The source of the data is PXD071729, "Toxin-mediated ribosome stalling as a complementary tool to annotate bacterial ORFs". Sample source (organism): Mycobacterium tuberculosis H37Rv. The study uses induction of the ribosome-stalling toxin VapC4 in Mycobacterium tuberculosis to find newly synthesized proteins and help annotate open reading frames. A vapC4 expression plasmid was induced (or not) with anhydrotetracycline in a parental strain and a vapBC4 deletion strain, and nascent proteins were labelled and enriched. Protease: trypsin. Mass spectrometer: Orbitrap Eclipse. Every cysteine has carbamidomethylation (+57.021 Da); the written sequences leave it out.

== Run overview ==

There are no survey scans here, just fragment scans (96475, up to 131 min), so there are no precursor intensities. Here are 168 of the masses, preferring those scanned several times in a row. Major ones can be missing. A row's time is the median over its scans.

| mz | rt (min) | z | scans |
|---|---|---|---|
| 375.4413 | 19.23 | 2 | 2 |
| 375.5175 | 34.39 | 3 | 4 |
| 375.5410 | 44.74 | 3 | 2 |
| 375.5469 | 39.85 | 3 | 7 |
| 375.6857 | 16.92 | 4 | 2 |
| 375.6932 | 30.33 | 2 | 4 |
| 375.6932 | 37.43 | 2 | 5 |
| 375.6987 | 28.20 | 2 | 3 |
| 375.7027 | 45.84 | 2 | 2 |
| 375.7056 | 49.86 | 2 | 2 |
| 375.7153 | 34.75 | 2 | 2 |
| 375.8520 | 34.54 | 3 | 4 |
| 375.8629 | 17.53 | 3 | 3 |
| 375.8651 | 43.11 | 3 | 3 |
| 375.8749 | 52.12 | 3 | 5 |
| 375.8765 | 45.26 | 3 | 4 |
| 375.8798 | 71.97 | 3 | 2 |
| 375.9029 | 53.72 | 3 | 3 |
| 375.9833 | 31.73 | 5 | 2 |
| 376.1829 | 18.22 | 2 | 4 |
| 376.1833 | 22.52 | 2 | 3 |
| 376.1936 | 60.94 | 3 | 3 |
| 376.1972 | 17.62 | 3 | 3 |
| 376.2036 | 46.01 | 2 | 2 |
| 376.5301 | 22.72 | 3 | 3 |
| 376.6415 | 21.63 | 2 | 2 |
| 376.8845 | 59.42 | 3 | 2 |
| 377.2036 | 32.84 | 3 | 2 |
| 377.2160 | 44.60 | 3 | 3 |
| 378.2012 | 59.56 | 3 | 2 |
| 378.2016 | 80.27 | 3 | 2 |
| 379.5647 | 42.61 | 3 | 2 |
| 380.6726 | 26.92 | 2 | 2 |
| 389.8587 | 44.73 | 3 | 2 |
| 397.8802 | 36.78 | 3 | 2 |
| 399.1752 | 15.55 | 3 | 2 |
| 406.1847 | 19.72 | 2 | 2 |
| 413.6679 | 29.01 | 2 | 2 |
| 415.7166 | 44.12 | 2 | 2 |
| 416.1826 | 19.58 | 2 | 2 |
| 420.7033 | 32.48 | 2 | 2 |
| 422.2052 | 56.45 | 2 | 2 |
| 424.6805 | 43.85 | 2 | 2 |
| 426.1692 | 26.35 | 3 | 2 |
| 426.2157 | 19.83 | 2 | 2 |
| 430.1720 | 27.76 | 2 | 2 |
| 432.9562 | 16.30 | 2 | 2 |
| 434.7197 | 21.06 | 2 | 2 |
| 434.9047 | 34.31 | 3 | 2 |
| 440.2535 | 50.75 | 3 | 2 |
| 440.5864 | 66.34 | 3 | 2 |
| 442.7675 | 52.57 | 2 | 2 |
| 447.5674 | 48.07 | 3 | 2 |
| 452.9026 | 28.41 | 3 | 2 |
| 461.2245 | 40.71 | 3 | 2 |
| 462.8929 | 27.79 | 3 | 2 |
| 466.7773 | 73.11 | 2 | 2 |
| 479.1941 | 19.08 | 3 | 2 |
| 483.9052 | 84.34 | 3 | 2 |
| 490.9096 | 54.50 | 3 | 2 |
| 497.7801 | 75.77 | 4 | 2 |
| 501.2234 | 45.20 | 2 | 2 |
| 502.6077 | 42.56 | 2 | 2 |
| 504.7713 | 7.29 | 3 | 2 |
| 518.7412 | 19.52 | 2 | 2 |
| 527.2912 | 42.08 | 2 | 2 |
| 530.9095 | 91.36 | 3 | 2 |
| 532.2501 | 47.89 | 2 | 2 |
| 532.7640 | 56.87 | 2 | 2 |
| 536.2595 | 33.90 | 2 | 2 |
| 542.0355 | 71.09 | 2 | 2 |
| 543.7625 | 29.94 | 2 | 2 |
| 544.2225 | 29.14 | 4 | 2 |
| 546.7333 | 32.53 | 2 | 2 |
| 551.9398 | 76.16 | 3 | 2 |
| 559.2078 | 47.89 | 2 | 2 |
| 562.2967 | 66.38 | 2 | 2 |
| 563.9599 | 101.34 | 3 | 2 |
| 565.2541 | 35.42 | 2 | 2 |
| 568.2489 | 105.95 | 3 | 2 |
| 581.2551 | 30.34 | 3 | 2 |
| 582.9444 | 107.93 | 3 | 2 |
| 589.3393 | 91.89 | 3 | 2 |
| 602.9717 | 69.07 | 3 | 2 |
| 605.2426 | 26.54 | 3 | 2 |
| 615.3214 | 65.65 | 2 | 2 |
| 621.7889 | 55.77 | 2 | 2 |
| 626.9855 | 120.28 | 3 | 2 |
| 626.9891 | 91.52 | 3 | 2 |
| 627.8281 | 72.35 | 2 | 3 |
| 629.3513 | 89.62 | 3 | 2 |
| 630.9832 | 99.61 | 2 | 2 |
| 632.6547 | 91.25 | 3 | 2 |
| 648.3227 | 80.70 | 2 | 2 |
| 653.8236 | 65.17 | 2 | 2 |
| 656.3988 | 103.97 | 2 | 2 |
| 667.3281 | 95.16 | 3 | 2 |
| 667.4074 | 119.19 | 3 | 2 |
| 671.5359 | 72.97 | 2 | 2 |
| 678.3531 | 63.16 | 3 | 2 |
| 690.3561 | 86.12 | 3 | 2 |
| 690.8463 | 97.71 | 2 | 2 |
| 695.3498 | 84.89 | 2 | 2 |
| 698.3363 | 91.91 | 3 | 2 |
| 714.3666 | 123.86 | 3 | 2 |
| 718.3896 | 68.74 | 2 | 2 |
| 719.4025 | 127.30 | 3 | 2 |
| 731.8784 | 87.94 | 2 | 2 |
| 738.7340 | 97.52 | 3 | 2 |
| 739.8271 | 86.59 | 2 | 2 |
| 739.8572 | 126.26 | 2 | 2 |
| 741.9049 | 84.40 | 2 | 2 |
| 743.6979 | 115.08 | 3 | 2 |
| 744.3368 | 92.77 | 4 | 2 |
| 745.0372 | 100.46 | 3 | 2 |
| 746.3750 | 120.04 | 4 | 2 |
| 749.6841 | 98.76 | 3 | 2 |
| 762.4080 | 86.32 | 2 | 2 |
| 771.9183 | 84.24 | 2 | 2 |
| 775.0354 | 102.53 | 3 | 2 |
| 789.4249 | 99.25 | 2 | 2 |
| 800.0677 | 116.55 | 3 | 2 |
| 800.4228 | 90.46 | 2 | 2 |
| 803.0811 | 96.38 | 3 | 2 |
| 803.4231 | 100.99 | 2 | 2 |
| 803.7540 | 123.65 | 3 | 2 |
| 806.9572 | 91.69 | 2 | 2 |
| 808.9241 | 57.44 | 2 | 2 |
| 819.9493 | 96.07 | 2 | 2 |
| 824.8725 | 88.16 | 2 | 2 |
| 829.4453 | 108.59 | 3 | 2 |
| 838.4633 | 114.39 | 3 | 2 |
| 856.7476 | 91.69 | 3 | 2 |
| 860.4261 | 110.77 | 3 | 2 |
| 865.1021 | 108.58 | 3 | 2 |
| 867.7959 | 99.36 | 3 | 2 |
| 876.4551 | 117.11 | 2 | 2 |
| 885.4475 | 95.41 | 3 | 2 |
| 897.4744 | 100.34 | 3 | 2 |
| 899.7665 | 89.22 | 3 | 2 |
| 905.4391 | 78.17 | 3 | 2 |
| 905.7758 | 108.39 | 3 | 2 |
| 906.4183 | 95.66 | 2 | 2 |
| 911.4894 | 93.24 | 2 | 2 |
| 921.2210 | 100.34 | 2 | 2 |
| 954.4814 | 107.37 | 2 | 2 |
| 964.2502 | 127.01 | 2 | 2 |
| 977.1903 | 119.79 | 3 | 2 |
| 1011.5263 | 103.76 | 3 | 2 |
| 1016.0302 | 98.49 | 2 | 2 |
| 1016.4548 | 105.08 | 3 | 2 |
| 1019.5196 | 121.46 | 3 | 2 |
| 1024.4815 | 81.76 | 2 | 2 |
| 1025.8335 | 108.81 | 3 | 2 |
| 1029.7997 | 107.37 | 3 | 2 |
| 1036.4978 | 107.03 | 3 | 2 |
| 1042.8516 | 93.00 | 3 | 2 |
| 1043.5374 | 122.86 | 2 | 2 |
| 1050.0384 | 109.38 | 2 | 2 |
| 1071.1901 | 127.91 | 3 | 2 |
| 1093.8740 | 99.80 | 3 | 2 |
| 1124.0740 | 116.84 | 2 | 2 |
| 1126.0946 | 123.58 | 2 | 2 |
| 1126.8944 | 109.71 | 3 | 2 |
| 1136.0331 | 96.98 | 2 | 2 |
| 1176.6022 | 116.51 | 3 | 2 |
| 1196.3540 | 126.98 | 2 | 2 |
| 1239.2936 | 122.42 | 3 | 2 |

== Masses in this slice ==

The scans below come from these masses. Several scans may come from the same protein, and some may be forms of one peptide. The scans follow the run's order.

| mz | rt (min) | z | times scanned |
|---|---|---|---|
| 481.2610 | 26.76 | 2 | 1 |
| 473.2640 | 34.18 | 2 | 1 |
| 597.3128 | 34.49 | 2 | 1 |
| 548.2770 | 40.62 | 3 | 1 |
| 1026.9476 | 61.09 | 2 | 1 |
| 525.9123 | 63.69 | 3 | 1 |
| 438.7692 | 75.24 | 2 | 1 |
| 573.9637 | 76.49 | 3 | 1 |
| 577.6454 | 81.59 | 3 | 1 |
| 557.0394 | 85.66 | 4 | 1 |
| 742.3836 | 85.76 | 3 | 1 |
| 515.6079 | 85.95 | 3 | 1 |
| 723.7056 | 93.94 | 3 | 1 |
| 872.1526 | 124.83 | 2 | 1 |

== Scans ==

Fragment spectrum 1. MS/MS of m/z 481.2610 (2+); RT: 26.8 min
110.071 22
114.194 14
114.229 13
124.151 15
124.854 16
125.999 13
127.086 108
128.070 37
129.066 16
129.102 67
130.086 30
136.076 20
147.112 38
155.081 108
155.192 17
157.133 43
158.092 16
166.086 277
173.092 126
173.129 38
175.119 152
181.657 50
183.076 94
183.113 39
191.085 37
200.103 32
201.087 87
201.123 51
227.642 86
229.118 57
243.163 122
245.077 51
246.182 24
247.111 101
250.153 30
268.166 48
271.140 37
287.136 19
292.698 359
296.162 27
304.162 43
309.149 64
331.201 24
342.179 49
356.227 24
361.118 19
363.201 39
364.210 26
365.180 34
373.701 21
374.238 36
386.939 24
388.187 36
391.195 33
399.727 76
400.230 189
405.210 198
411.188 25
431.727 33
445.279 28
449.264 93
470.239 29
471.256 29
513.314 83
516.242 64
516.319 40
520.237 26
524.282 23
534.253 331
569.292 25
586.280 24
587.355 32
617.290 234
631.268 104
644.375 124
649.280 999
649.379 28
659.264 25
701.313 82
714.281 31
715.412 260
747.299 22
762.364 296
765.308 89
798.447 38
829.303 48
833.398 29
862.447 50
Assigned peaks: 147.112: y1 +K | 246.182: y2 +V | 374.238: y3 +Q | 445.279: y4 +A | 516.319: y5 +A | 587.355: y6 +A | 644.375: y7 +G | 715.412: y8 +A | 862.447: y9 +M[Oxidation] | 431.727: y9²⁺ | 247.111: b2 +VM[Oxidation] | 129.102: y1-H2O | 130.086: y1-NH3 | 798.447: y9-CH4SO | 399.727: y9-CH4SO²⁺ | 183.113: b2-CH4SO | 524.282: b7-CH4SO | 449.264: parent-CH4SO²⁺
Ranked matches:
1. VM[Oxidation]AGAAAQVK (90%)
From: Putative succinate-semialdehyde dehydrogenase [NADP(+)] 2 (aldC, O33340)
Probably co-isolated: EAIDETER (2+), giving 175.119: y1 | 201.087: b2 | 304.162: y2 | 405.210: y3 | 534.253: y4 | 649.280: y5 | 762.364: y6 | 833.398: y7

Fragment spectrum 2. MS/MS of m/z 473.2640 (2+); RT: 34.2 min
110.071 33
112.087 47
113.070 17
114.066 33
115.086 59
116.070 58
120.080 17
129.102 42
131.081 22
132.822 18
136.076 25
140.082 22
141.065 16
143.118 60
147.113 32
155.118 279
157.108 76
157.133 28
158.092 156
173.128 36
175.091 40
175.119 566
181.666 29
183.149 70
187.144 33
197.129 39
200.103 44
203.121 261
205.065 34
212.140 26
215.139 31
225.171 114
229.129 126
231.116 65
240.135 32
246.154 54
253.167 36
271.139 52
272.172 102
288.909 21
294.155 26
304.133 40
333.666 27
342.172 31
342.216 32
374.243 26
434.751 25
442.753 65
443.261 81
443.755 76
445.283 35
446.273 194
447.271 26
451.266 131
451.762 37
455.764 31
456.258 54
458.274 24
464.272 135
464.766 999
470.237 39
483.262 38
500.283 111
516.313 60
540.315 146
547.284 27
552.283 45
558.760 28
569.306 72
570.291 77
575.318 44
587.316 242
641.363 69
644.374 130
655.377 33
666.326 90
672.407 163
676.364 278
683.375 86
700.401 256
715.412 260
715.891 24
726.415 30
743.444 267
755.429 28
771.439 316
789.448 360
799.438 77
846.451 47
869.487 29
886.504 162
Against scan 1, the neutral mass is about 15.99 Da lighter. The peaks in common include that scan's y1, y3, y4, y5, y7 and y8. Moved by the same mass: scan 1's b2 to 231.116, y9 to 846.451.
Assigned peaks: 147.113: y1 +K | 374.243: y3 +QV | 445.283: y4 +A | 516.313: y5 +A | 644.374: y7 +GA | 715.412: y8 +A | 846.451: y9 +M | 231.116: b2 +VM | 129.102: y1-H2O | 203.121: a2
Ranked matches:
1. VMAGAAAQVK (90%)
From: Putative succinate-semialdehyde dehydrogenase [NADP(+)] 2 (aldC, O33340)
Probably co-isolated: RLTESLAR (2+), giving 175.119: y1 | 246.154: y2 | 446.273: y4 | 500.283: b4 | 575.318: y5 | 587.316: b5 | 676.364: y6 | 700.401: b6 | 771.439: b7 | 789.448: y7

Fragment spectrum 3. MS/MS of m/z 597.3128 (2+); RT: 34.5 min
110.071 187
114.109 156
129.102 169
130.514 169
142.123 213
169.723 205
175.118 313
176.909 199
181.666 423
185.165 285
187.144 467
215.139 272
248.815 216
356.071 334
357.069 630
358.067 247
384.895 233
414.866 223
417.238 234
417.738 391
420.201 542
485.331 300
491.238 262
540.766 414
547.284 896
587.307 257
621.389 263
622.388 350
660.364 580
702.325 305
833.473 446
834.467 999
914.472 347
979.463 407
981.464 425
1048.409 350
Assigned peaks: 175.118: y1 +R | 587.307: y5 | 702.325: y6 +D | 420.201: y7²⁺ +H | 981.464: y9 +AA | 491.238: y9²⁺ | 540.766: y10²⁺ +V | 185.165: a2 | 110.071: immonium H
Ranked matches:
1. LVAAHDAFHGR (99%)
From: Acetylornithine aminotransferase (argD, P9WPZ7)

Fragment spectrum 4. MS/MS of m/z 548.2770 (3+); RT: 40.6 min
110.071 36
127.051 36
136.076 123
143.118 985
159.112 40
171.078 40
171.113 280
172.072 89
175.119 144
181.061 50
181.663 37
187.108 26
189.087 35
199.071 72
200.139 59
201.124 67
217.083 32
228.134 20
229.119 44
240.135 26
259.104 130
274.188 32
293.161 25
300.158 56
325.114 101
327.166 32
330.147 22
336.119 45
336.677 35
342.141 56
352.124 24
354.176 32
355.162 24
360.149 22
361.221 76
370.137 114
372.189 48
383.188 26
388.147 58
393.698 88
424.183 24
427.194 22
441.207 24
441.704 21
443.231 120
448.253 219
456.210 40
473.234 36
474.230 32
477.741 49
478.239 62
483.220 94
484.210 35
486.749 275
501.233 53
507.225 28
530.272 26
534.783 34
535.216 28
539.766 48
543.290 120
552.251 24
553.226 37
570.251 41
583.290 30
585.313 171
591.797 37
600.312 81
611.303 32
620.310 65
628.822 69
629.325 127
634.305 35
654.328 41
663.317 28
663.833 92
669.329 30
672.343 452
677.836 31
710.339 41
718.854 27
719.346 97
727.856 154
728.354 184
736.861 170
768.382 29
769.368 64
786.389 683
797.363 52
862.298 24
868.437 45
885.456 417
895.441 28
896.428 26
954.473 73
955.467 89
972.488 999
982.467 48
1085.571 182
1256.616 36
Assigned peaks: 175.119: y1 +R | 274.188: y2 +V | 361.221: y3 +S | 448.253: y4 +S | 585.313: y5 +H | 293.161: y5²⁺ | 672.343: y6 +S | 336.677: y6²⁺ | 786.389: y7 +N | 393.698: y7²⁺ | 885.456: y8 +V | 443.231: y8²⁺ | 972.488: y9 +S | 486.749: y9²⁺ | 1085.571: y10 +L | 543.290: y10²⁺ | 600.312: y11²⁺ +N | 628.822: y12²⁺ +G | 736.861: y14²⁺ +ES | 171.113: b2 +AV | 300.158: b3 +E | 654.328: y6-H2O | 768.382: y7-H2O | 769.368: y7-NH3 | 868.437: y8-NH3 | 954.473: y9-H2O | 955.467: y9-NH3 | 477.741: y9-H2O²⁺ | 478.239: y9-NH3²⁺ | 534.783: y10-NH3²⁺ | 591.797: y11-NH3²⁺ | 620.310: y12-NH3²⁺ | 663.833: y13-NH3²⁺ | 727.856: y14-H2O²⁺ | 728.354: y14-NH3²⁺ | 143.118: a2 | 159.112: int(SV-CO) | 172.072: int(GN) | 187.108: int(SV) | 189.087: int(ES-CO) | 199.071: int(ES-H2O) | 200.139: int(NL-CO) | 201.124: int(LS) | 217.083: int(ES) | 228.134: int(NL) | 229.119: int(VE) | 259.104: int(SGN) | 372.189: int(SGNL) | 388.147: int(ESGN) | 110.071: immonium H
Ranked matches:
1. AVESGNLSVNSHSSVR (99%)
From: Putative succinate-semialdehyde dehydrogenase [NADP(+)] 2 (aldC, O33340)

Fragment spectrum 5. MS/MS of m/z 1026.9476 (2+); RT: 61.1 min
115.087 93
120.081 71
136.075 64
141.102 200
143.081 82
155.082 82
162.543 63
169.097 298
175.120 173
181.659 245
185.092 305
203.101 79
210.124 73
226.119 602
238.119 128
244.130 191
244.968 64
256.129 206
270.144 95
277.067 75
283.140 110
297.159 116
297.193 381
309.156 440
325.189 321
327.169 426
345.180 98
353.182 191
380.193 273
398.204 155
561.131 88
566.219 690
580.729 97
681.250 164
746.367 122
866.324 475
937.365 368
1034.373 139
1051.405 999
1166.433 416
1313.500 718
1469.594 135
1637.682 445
Assigned peaks: 175.120: y1 +R | 566.219: y4 +CCA | 681.250: y5 +D | 866.324: y7 +GQ | 937.365: y8 +A | 1051.405: y9 +N | 1166.433: y10 +D | 1313.500: y11 +F | 1469.594: y13 +GV | 1637.682: y15 +PA | 143.081: b2 +AA | 244.130: b3 +T | 345.180: b4 +T | 1034.373: y9-NH3 | 226.119: b3-H2O | 327.169: b4-H2O | 398.204: b5-H2O | 115.087: a2 | 141.102: int(AP-CO) | 169.097: int(AP) | 185.092: int(TT-H2O) | 203.101: int(TT) | 270.144: int(TAP) | 325.189: int(PAGV) | 120.081: immonium F
Ranked matches:
1. AATTAPAGVFDNAGQDCCAR (99%)
From: Putative succinate-semialdehyde dehydrogenase [NADP(+)] 2 (aldC, O33340)

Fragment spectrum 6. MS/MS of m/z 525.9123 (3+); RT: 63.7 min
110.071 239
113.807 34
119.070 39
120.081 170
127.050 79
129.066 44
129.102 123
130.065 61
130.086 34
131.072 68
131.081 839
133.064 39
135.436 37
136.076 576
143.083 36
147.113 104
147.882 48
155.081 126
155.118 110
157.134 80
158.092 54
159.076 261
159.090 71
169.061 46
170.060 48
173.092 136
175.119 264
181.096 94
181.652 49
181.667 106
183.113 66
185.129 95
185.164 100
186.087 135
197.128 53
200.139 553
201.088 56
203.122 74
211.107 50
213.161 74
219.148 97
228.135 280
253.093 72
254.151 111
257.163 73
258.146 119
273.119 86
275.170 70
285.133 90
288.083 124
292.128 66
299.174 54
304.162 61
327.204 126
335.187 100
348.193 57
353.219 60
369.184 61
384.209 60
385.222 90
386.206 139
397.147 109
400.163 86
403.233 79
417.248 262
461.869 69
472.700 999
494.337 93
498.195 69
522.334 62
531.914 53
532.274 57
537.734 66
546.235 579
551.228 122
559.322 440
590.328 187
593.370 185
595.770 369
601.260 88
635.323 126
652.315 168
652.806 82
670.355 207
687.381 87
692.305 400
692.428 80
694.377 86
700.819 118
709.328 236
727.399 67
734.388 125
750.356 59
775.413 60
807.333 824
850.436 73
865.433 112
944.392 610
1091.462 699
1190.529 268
Assigned peaks: 175.119: y1 +R | 304.162: y2 +E | 417.248: y3 +L | 532.274: y4 +D | 692.305: y5 +C | 807.333: y6 +D | 944.392: y7 +H | 472.700: y7²⁺ | 1091.462: y8 +F | 546.235: y8²⁺ | 1190.529: y9 +V | 595.770: y9²⁺ | 652.315: y10²⁺ +I | 709.328: y11²⁺ +N | 159.076: b2 +SA | 273.119: b3 +N | 386.206: b4 +I | 158.092: y1-NH3 | 700.819: y11-NH3²⁺ | 131.081: a2 | 185.164: int(IV-CO) | 186.087: int(AN) | 200.139: int(NI-CO) | 213.161: int(IV) | 228.135: int(NI) | 253.093: int(HD) | 299.174: int(ANI) | 327.204: int(NIV) | 400.163: int(FHD) | 110.071: immonium H | 120.081: immonium F
Ranked matches:
1. SANIVFHDCDLER (99%)
From: Putative succinate-semialdehyde dehydrogenase [NADP(+)] 2 (aldC, O33340)

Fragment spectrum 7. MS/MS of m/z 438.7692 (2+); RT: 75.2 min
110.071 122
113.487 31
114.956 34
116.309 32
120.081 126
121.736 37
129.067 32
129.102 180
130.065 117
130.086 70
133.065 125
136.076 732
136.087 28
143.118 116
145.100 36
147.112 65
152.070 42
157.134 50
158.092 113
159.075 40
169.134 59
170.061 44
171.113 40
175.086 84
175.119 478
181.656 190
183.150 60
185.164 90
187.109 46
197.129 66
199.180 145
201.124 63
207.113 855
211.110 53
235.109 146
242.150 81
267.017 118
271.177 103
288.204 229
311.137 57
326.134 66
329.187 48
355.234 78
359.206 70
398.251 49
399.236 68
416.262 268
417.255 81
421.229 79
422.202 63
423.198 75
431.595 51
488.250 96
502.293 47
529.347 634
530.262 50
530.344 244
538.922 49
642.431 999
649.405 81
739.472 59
Assigned peaks: 175.119: y1 +R | 288.204: y2 +I | 416.262: y3 +Q | 529.347: y4 +I | 642.431: y5 +L | 235.109: b2 +AY | 158.092: y1-NH3 | 271.177: y2-NH3 | 398.251: y3-H2O | 399.236: y3-NH3 | 207.113: a2 | 242.150: int(IQ) | 355.234: int(LIQ) | 136.076: immonium Y
Ranked matches:
1. AYLIQIR (99%)
From: Conserved hypothetical alanine rich protein (Rv2681, I6XF17)

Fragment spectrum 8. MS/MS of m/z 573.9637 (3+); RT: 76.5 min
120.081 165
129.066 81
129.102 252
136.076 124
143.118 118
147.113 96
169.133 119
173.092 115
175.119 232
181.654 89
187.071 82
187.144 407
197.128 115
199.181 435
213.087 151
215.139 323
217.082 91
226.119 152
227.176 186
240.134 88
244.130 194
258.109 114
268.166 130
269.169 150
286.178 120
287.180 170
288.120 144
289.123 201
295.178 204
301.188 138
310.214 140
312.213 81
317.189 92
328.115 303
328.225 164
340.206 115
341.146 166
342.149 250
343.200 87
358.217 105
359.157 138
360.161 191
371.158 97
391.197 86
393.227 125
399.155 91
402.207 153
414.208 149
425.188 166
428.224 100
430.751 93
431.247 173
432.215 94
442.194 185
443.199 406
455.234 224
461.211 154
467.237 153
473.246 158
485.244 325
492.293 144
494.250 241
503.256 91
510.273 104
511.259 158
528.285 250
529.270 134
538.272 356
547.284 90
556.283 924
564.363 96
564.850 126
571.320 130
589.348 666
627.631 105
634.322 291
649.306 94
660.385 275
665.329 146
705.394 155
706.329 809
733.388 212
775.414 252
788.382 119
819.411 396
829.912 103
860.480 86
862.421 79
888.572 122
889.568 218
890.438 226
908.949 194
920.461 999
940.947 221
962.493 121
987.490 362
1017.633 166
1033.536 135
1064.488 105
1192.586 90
Assigned peaks: 175.119: y1 +R | 393.227: y3 +AF | 492.293: y4 +V | 589.348: y5 +P | 295.178: y5²⁺ | 660.385: y6 +A | 775.414: y7 +D | 890.438: y8 +D | 987.490: y9 +P | 494.250: y9²⁺ | 244.130: b2 +DK | 343.200: b3 +V | 634.322: b6 +AGY | 733.388: b7 +V | 473.246: b9²⁺ +PD | 485.244: y9-H2O²⁺ | 226.119: b2-H2O | 705.394: a7 | 268.166: int(APV) | 328.115: int(PDD) | 391.197: int(VAGY) | 399.155: int(PDDA) | 120.081: immonium F | 136.076: immonium Y
Ranked matches:
1. DKVAGYVPDDAPVAFR (99%)
From: Putative succinate-semialdehyde dehydrogenase [NADP(+)] 2 (aldC, O33340)

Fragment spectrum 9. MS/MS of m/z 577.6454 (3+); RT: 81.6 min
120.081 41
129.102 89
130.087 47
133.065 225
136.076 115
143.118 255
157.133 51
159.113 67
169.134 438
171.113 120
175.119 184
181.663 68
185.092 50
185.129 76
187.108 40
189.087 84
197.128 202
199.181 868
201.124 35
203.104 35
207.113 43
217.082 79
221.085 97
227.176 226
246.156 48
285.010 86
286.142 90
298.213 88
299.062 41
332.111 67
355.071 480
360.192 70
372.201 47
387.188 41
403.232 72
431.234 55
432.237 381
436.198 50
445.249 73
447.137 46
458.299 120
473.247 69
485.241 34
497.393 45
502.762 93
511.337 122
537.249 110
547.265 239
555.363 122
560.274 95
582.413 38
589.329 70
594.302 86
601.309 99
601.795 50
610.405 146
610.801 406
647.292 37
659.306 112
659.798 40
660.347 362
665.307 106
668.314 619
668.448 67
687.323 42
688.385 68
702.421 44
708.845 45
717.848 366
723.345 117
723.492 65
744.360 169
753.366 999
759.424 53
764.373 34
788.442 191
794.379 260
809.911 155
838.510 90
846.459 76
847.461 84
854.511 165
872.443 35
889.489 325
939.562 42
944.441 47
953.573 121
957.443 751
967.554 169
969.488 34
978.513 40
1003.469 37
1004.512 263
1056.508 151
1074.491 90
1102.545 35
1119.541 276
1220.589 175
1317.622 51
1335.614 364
Assigned peaks: 175.119: y1 +R | 436.198: y4 +GM[Oxidation]G | 537.249: y5 +T | 665.307: y6 +Q | 764.373: y7 +V | 1220.589: y11 | 610.801: y11²⁺ | 511.337: b5 | 610.405: b6 +V | 723.492: b7 +L | 838.510: b8 +D | 967.554: b9 +E | 372.201: y4-CH4SO | 473.247: y5-CH4SO | 601.309: y6-CH4SO | 647.292: y6-H2O | 944.441: y9-CH4SO | 601.795: y11-H2O²⁺ | 589.329: b11-NH3²⁺ | 582.413: a6 | 939.562: a9
Ranked matches:
1. RGALLVLDEVQTGM[Oxidation]GR (90%)
From: Acetylornithine aminotransferase (argD, P9WPZ7)
Probably co-isolated: IIAVDTDDTKLDWAR (3+), giving 227.176: b2 | 246.156: y2 | 298.213: b3 | 432.237: y3 | 547.265: y4 | 660.347: y5 | 788.442: y6 | 889.489: y7 | 1004.512: y8 | 1119.541: y9 | 1335.614: y11

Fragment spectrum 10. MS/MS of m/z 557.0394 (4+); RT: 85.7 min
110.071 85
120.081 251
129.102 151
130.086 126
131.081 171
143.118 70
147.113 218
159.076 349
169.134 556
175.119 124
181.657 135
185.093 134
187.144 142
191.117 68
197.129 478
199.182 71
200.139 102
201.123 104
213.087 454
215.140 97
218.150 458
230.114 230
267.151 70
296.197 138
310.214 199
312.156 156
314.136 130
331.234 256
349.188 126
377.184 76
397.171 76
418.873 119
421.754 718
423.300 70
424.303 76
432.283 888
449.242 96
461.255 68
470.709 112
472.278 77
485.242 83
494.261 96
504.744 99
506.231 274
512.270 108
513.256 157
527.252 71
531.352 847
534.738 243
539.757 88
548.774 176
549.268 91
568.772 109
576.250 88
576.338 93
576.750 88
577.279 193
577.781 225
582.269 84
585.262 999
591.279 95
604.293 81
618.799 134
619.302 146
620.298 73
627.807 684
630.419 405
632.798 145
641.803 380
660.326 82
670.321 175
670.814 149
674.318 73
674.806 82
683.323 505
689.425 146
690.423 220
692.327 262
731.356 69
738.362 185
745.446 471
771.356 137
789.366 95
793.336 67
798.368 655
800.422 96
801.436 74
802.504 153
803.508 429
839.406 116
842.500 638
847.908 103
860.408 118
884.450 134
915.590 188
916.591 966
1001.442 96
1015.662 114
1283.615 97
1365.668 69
Assigned peaks: 147.113: y1 +K | 218.150: y2 +A | 331.234: y3 +L | 432.283: y4 +T | 531.352: y5 +V | 630.419: y6 +V | 745.446: y7 +D | 842.500: y8 +P | 421.754: y8²⁺ | 472.278: y9²⁺ +T | 159.076: b2 +TG | 230.114: b3 +A | 377.184: b4 +F | 860.408: b8 | 585.262: b11²⁺ +HDG | 641.803: b12²⁺ +I | 692.327: b13²⁺ +T | 798.368: b15²⁺ +PD | 847.908: b16²⁺ +V | 129.102: y1-H2O | 130.086: y1-NH3 | 200.139: y2-H2O | 201.123: y2-NH3 | 577.279: b6-H2O | 576.250: b11-H2O²⁺ | 576.750: b11-NH3²⁺ | 632.798: b12-H2O²⁺ | 683.323: b13-H2O²⁺ | 789.366: b15-H2O²⁺ | 131.081: a2 | 349.188: a4 | 185.093: int(PD-CO) | 187.144: int(IT-CO) | 197.129: int(IT-H2O) | 213.087: int(PD) | 215.140: int(IT) | 312.156: int(PDV) | 314.136: int(TPD) | 512.270: int(PDVVT) | 110.071: immonium H | 120.081: immonium F
Ranked matches:
1. TGAFFAHQHDGITPDVVTLAK (99%)
From: Acetylornithine aminotransferase (argD, P9WPZ7)

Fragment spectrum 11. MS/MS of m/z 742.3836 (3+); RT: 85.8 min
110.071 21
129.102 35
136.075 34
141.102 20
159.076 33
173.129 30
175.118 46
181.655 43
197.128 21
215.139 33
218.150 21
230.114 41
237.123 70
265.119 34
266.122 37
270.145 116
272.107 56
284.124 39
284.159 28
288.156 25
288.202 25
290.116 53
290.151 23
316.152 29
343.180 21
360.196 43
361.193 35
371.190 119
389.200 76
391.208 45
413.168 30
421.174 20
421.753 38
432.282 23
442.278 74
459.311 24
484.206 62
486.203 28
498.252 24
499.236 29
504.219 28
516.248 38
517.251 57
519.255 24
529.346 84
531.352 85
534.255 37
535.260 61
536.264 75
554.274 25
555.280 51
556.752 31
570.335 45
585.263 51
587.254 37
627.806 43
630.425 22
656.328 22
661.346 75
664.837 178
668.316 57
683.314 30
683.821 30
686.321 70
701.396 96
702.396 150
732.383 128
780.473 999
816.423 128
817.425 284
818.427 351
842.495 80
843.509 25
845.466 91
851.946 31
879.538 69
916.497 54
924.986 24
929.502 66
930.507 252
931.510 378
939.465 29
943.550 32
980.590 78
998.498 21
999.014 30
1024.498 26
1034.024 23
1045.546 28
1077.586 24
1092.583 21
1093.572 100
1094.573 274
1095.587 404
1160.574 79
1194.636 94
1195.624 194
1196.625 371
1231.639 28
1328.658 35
The same neutral mass as scan 10, in a different charge state and at about the same time. The peaks in common include that scan's b3, b11²⁺, y2, y4, y5, y6, y8 and y8²⁺.
Assigned peaks: 218.150: y2 +AK | 432.282: y4 +TL | 531.352: y5 +V | 630.425: y6 +V | 842.495: y8 +PD | 421.753: y8²⁺ | 943.550: y9 +T | 924.986: y17²⁺ | 1034.024: y19²⁺ +AF | 159.076: b2 +TG | 230.114: b3 +A | 499.236: b9²⁺ | 556.752: b10²⁺ +D | 585.263: b11²⁺ +G | 129.102: y1-H2O | 683.314: b13-H2O²⁺ | 683.821: b13-NH3²⁺ | 110.071: immonium H
Ranked matches:
1. TGAFFAHQHDGITPDVVTLAK (90%)
From: Acetylornithine aminotransferase (argD, P9WPZ7)
Probably co-isolated: SSITYIDGDAGILR (2+), giving 175.118: y1 | 288.156: b3 | 288.202: y2 | 529.346: y5 | 701.396: y7 | 816.423: y8 | 929.502: y9

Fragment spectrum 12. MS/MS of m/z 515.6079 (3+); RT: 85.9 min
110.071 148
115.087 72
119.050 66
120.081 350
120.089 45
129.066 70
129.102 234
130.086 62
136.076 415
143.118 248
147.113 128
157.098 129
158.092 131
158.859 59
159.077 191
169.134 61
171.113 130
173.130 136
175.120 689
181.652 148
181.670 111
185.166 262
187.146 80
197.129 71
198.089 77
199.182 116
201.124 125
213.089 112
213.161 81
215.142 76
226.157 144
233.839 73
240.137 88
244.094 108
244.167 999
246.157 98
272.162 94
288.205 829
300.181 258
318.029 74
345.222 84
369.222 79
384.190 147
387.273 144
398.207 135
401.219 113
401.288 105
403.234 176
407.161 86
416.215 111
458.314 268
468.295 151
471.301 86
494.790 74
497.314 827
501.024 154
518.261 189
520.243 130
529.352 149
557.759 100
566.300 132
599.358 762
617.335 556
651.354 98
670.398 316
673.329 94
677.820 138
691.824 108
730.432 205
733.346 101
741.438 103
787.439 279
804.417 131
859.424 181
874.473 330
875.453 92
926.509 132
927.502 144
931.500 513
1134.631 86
Assigned peaks: 175.120: y1 +R | 288.205: y2 +I | 387.273: y3 +V | 599.358: y5 +PD | 300.181: y5²⁺ | 670.398: y6 +A | 741.438: y7 +A | 926.509: y9 +NA | 244.094: b3 +DAG | 407.161: b4 +Y | 520.243: b5 +L | 733.346: b7 +VN | 158.092: y1-NH3 | 159.077: a2 | 240.137: int(AAP) | 136.076: immonium Y
Ranked matches:
1. DAGYLVNAAAPDVIR (99%)
From: Acetylornithine aminotransferase (argD, P9WPZ7)

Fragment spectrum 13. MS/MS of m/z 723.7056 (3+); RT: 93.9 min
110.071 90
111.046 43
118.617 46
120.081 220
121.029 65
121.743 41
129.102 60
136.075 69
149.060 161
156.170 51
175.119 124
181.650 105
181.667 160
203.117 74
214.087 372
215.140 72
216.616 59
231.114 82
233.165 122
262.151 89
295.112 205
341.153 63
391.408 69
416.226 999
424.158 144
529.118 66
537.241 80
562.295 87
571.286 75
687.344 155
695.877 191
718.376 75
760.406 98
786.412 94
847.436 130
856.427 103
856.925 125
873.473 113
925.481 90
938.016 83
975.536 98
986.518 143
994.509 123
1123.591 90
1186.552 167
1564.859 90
Assigned peaks: 175.119: y1 +R | 262.151: y2 +S | 416.226: y4 +PG | 687.344: y7 +VGD | 786.412: y8 +V | 986.518: y10 +SI | 1123.591: y11 +H | 562.295: y11²⁺ | 695.877: y14²⁺ +PAV | 760.406: y15²⁺ +E | 873.473: y17²⁺ +LL | 938.016: y18²⁺ +E | 295.112: b2 +FM[Oxidation] | 424.158: b3 +E | 537.241: b4 +L | 231.114: b2-CH4SO | 110.071: immonium H | 120.081: immonium F
Ranked matches:
1. FM[Oxidation]ELLEPAVHSIVVGDPGSR (99%)
From: Putative succinate-semialdehyde dehydrogenase [NADP(+)] 2 (aldC, O33340)

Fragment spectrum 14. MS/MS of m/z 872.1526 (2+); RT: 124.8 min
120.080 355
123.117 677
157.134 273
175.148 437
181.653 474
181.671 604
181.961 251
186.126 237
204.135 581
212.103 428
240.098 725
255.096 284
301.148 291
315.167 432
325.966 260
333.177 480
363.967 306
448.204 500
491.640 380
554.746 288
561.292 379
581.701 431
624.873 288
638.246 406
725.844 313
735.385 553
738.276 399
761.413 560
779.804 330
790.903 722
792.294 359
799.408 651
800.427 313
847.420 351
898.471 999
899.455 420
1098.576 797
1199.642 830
Assigned peaks: none
Ranked matches: no confident match

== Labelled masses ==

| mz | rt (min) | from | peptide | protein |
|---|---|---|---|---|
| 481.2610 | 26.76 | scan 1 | VM[Oxidation]AGAAAQVK | aldC |
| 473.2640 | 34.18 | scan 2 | VMAGAAAQVK | aldC |
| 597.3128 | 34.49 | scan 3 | LVAAHDAFHGR | argD |
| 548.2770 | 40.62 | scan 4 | AVESGNLSVNSHSSVR | aldC |
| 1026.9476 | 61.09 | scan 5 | AATTAPAGVFDNAGQDCCAR | aldC |
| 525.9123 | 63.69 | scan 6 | SANIVFHDCDLER | aldC |
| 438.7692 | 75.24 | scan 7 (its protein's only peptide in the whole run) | AYLIQIR | Conserved hypothetical alanine rich protein (I6XF17) (rests on one peptide) |
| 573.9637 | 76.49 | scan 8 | DKVAGYVPDDAPVAFR | aldC |
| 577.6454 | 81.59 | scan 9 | RGALLVLDEVQTGM[Oxidation]GR | argD |
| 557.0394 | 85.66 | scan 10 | TGAFFAHQHDGITPDVVTLAK | argD |
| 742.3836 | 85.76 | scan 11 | TGAFFAHQHDGITPDVVTLAK | argD |
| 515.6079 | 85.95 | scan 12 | DAGYLVNAAAPDVIR | argD |
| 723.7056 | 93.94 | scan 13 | FM[Oxidation]ELLEPAVHSIVVGDPGSR | aldC |
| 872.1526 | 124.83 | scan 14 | not assigned | - |

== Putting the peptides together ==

- Scans 1, 2, 4, 5, 6, 8 and 13: 6 peptides of Putative succinate-semialdehyde dehydrogenase [NADP(+)] 2 (aldC, O33340). These scans cover residues 215-224, 234-266, 279-298, 312-327 and 401-416 of its 455 residues.
- Scans 3, 9, 10, 11 and 12: 4 peptides of Acetylornithine aminotransferase (argD, P9WPZ7). These scans cover residues 132-142, 217-253 and 356-370 of its 400 residues.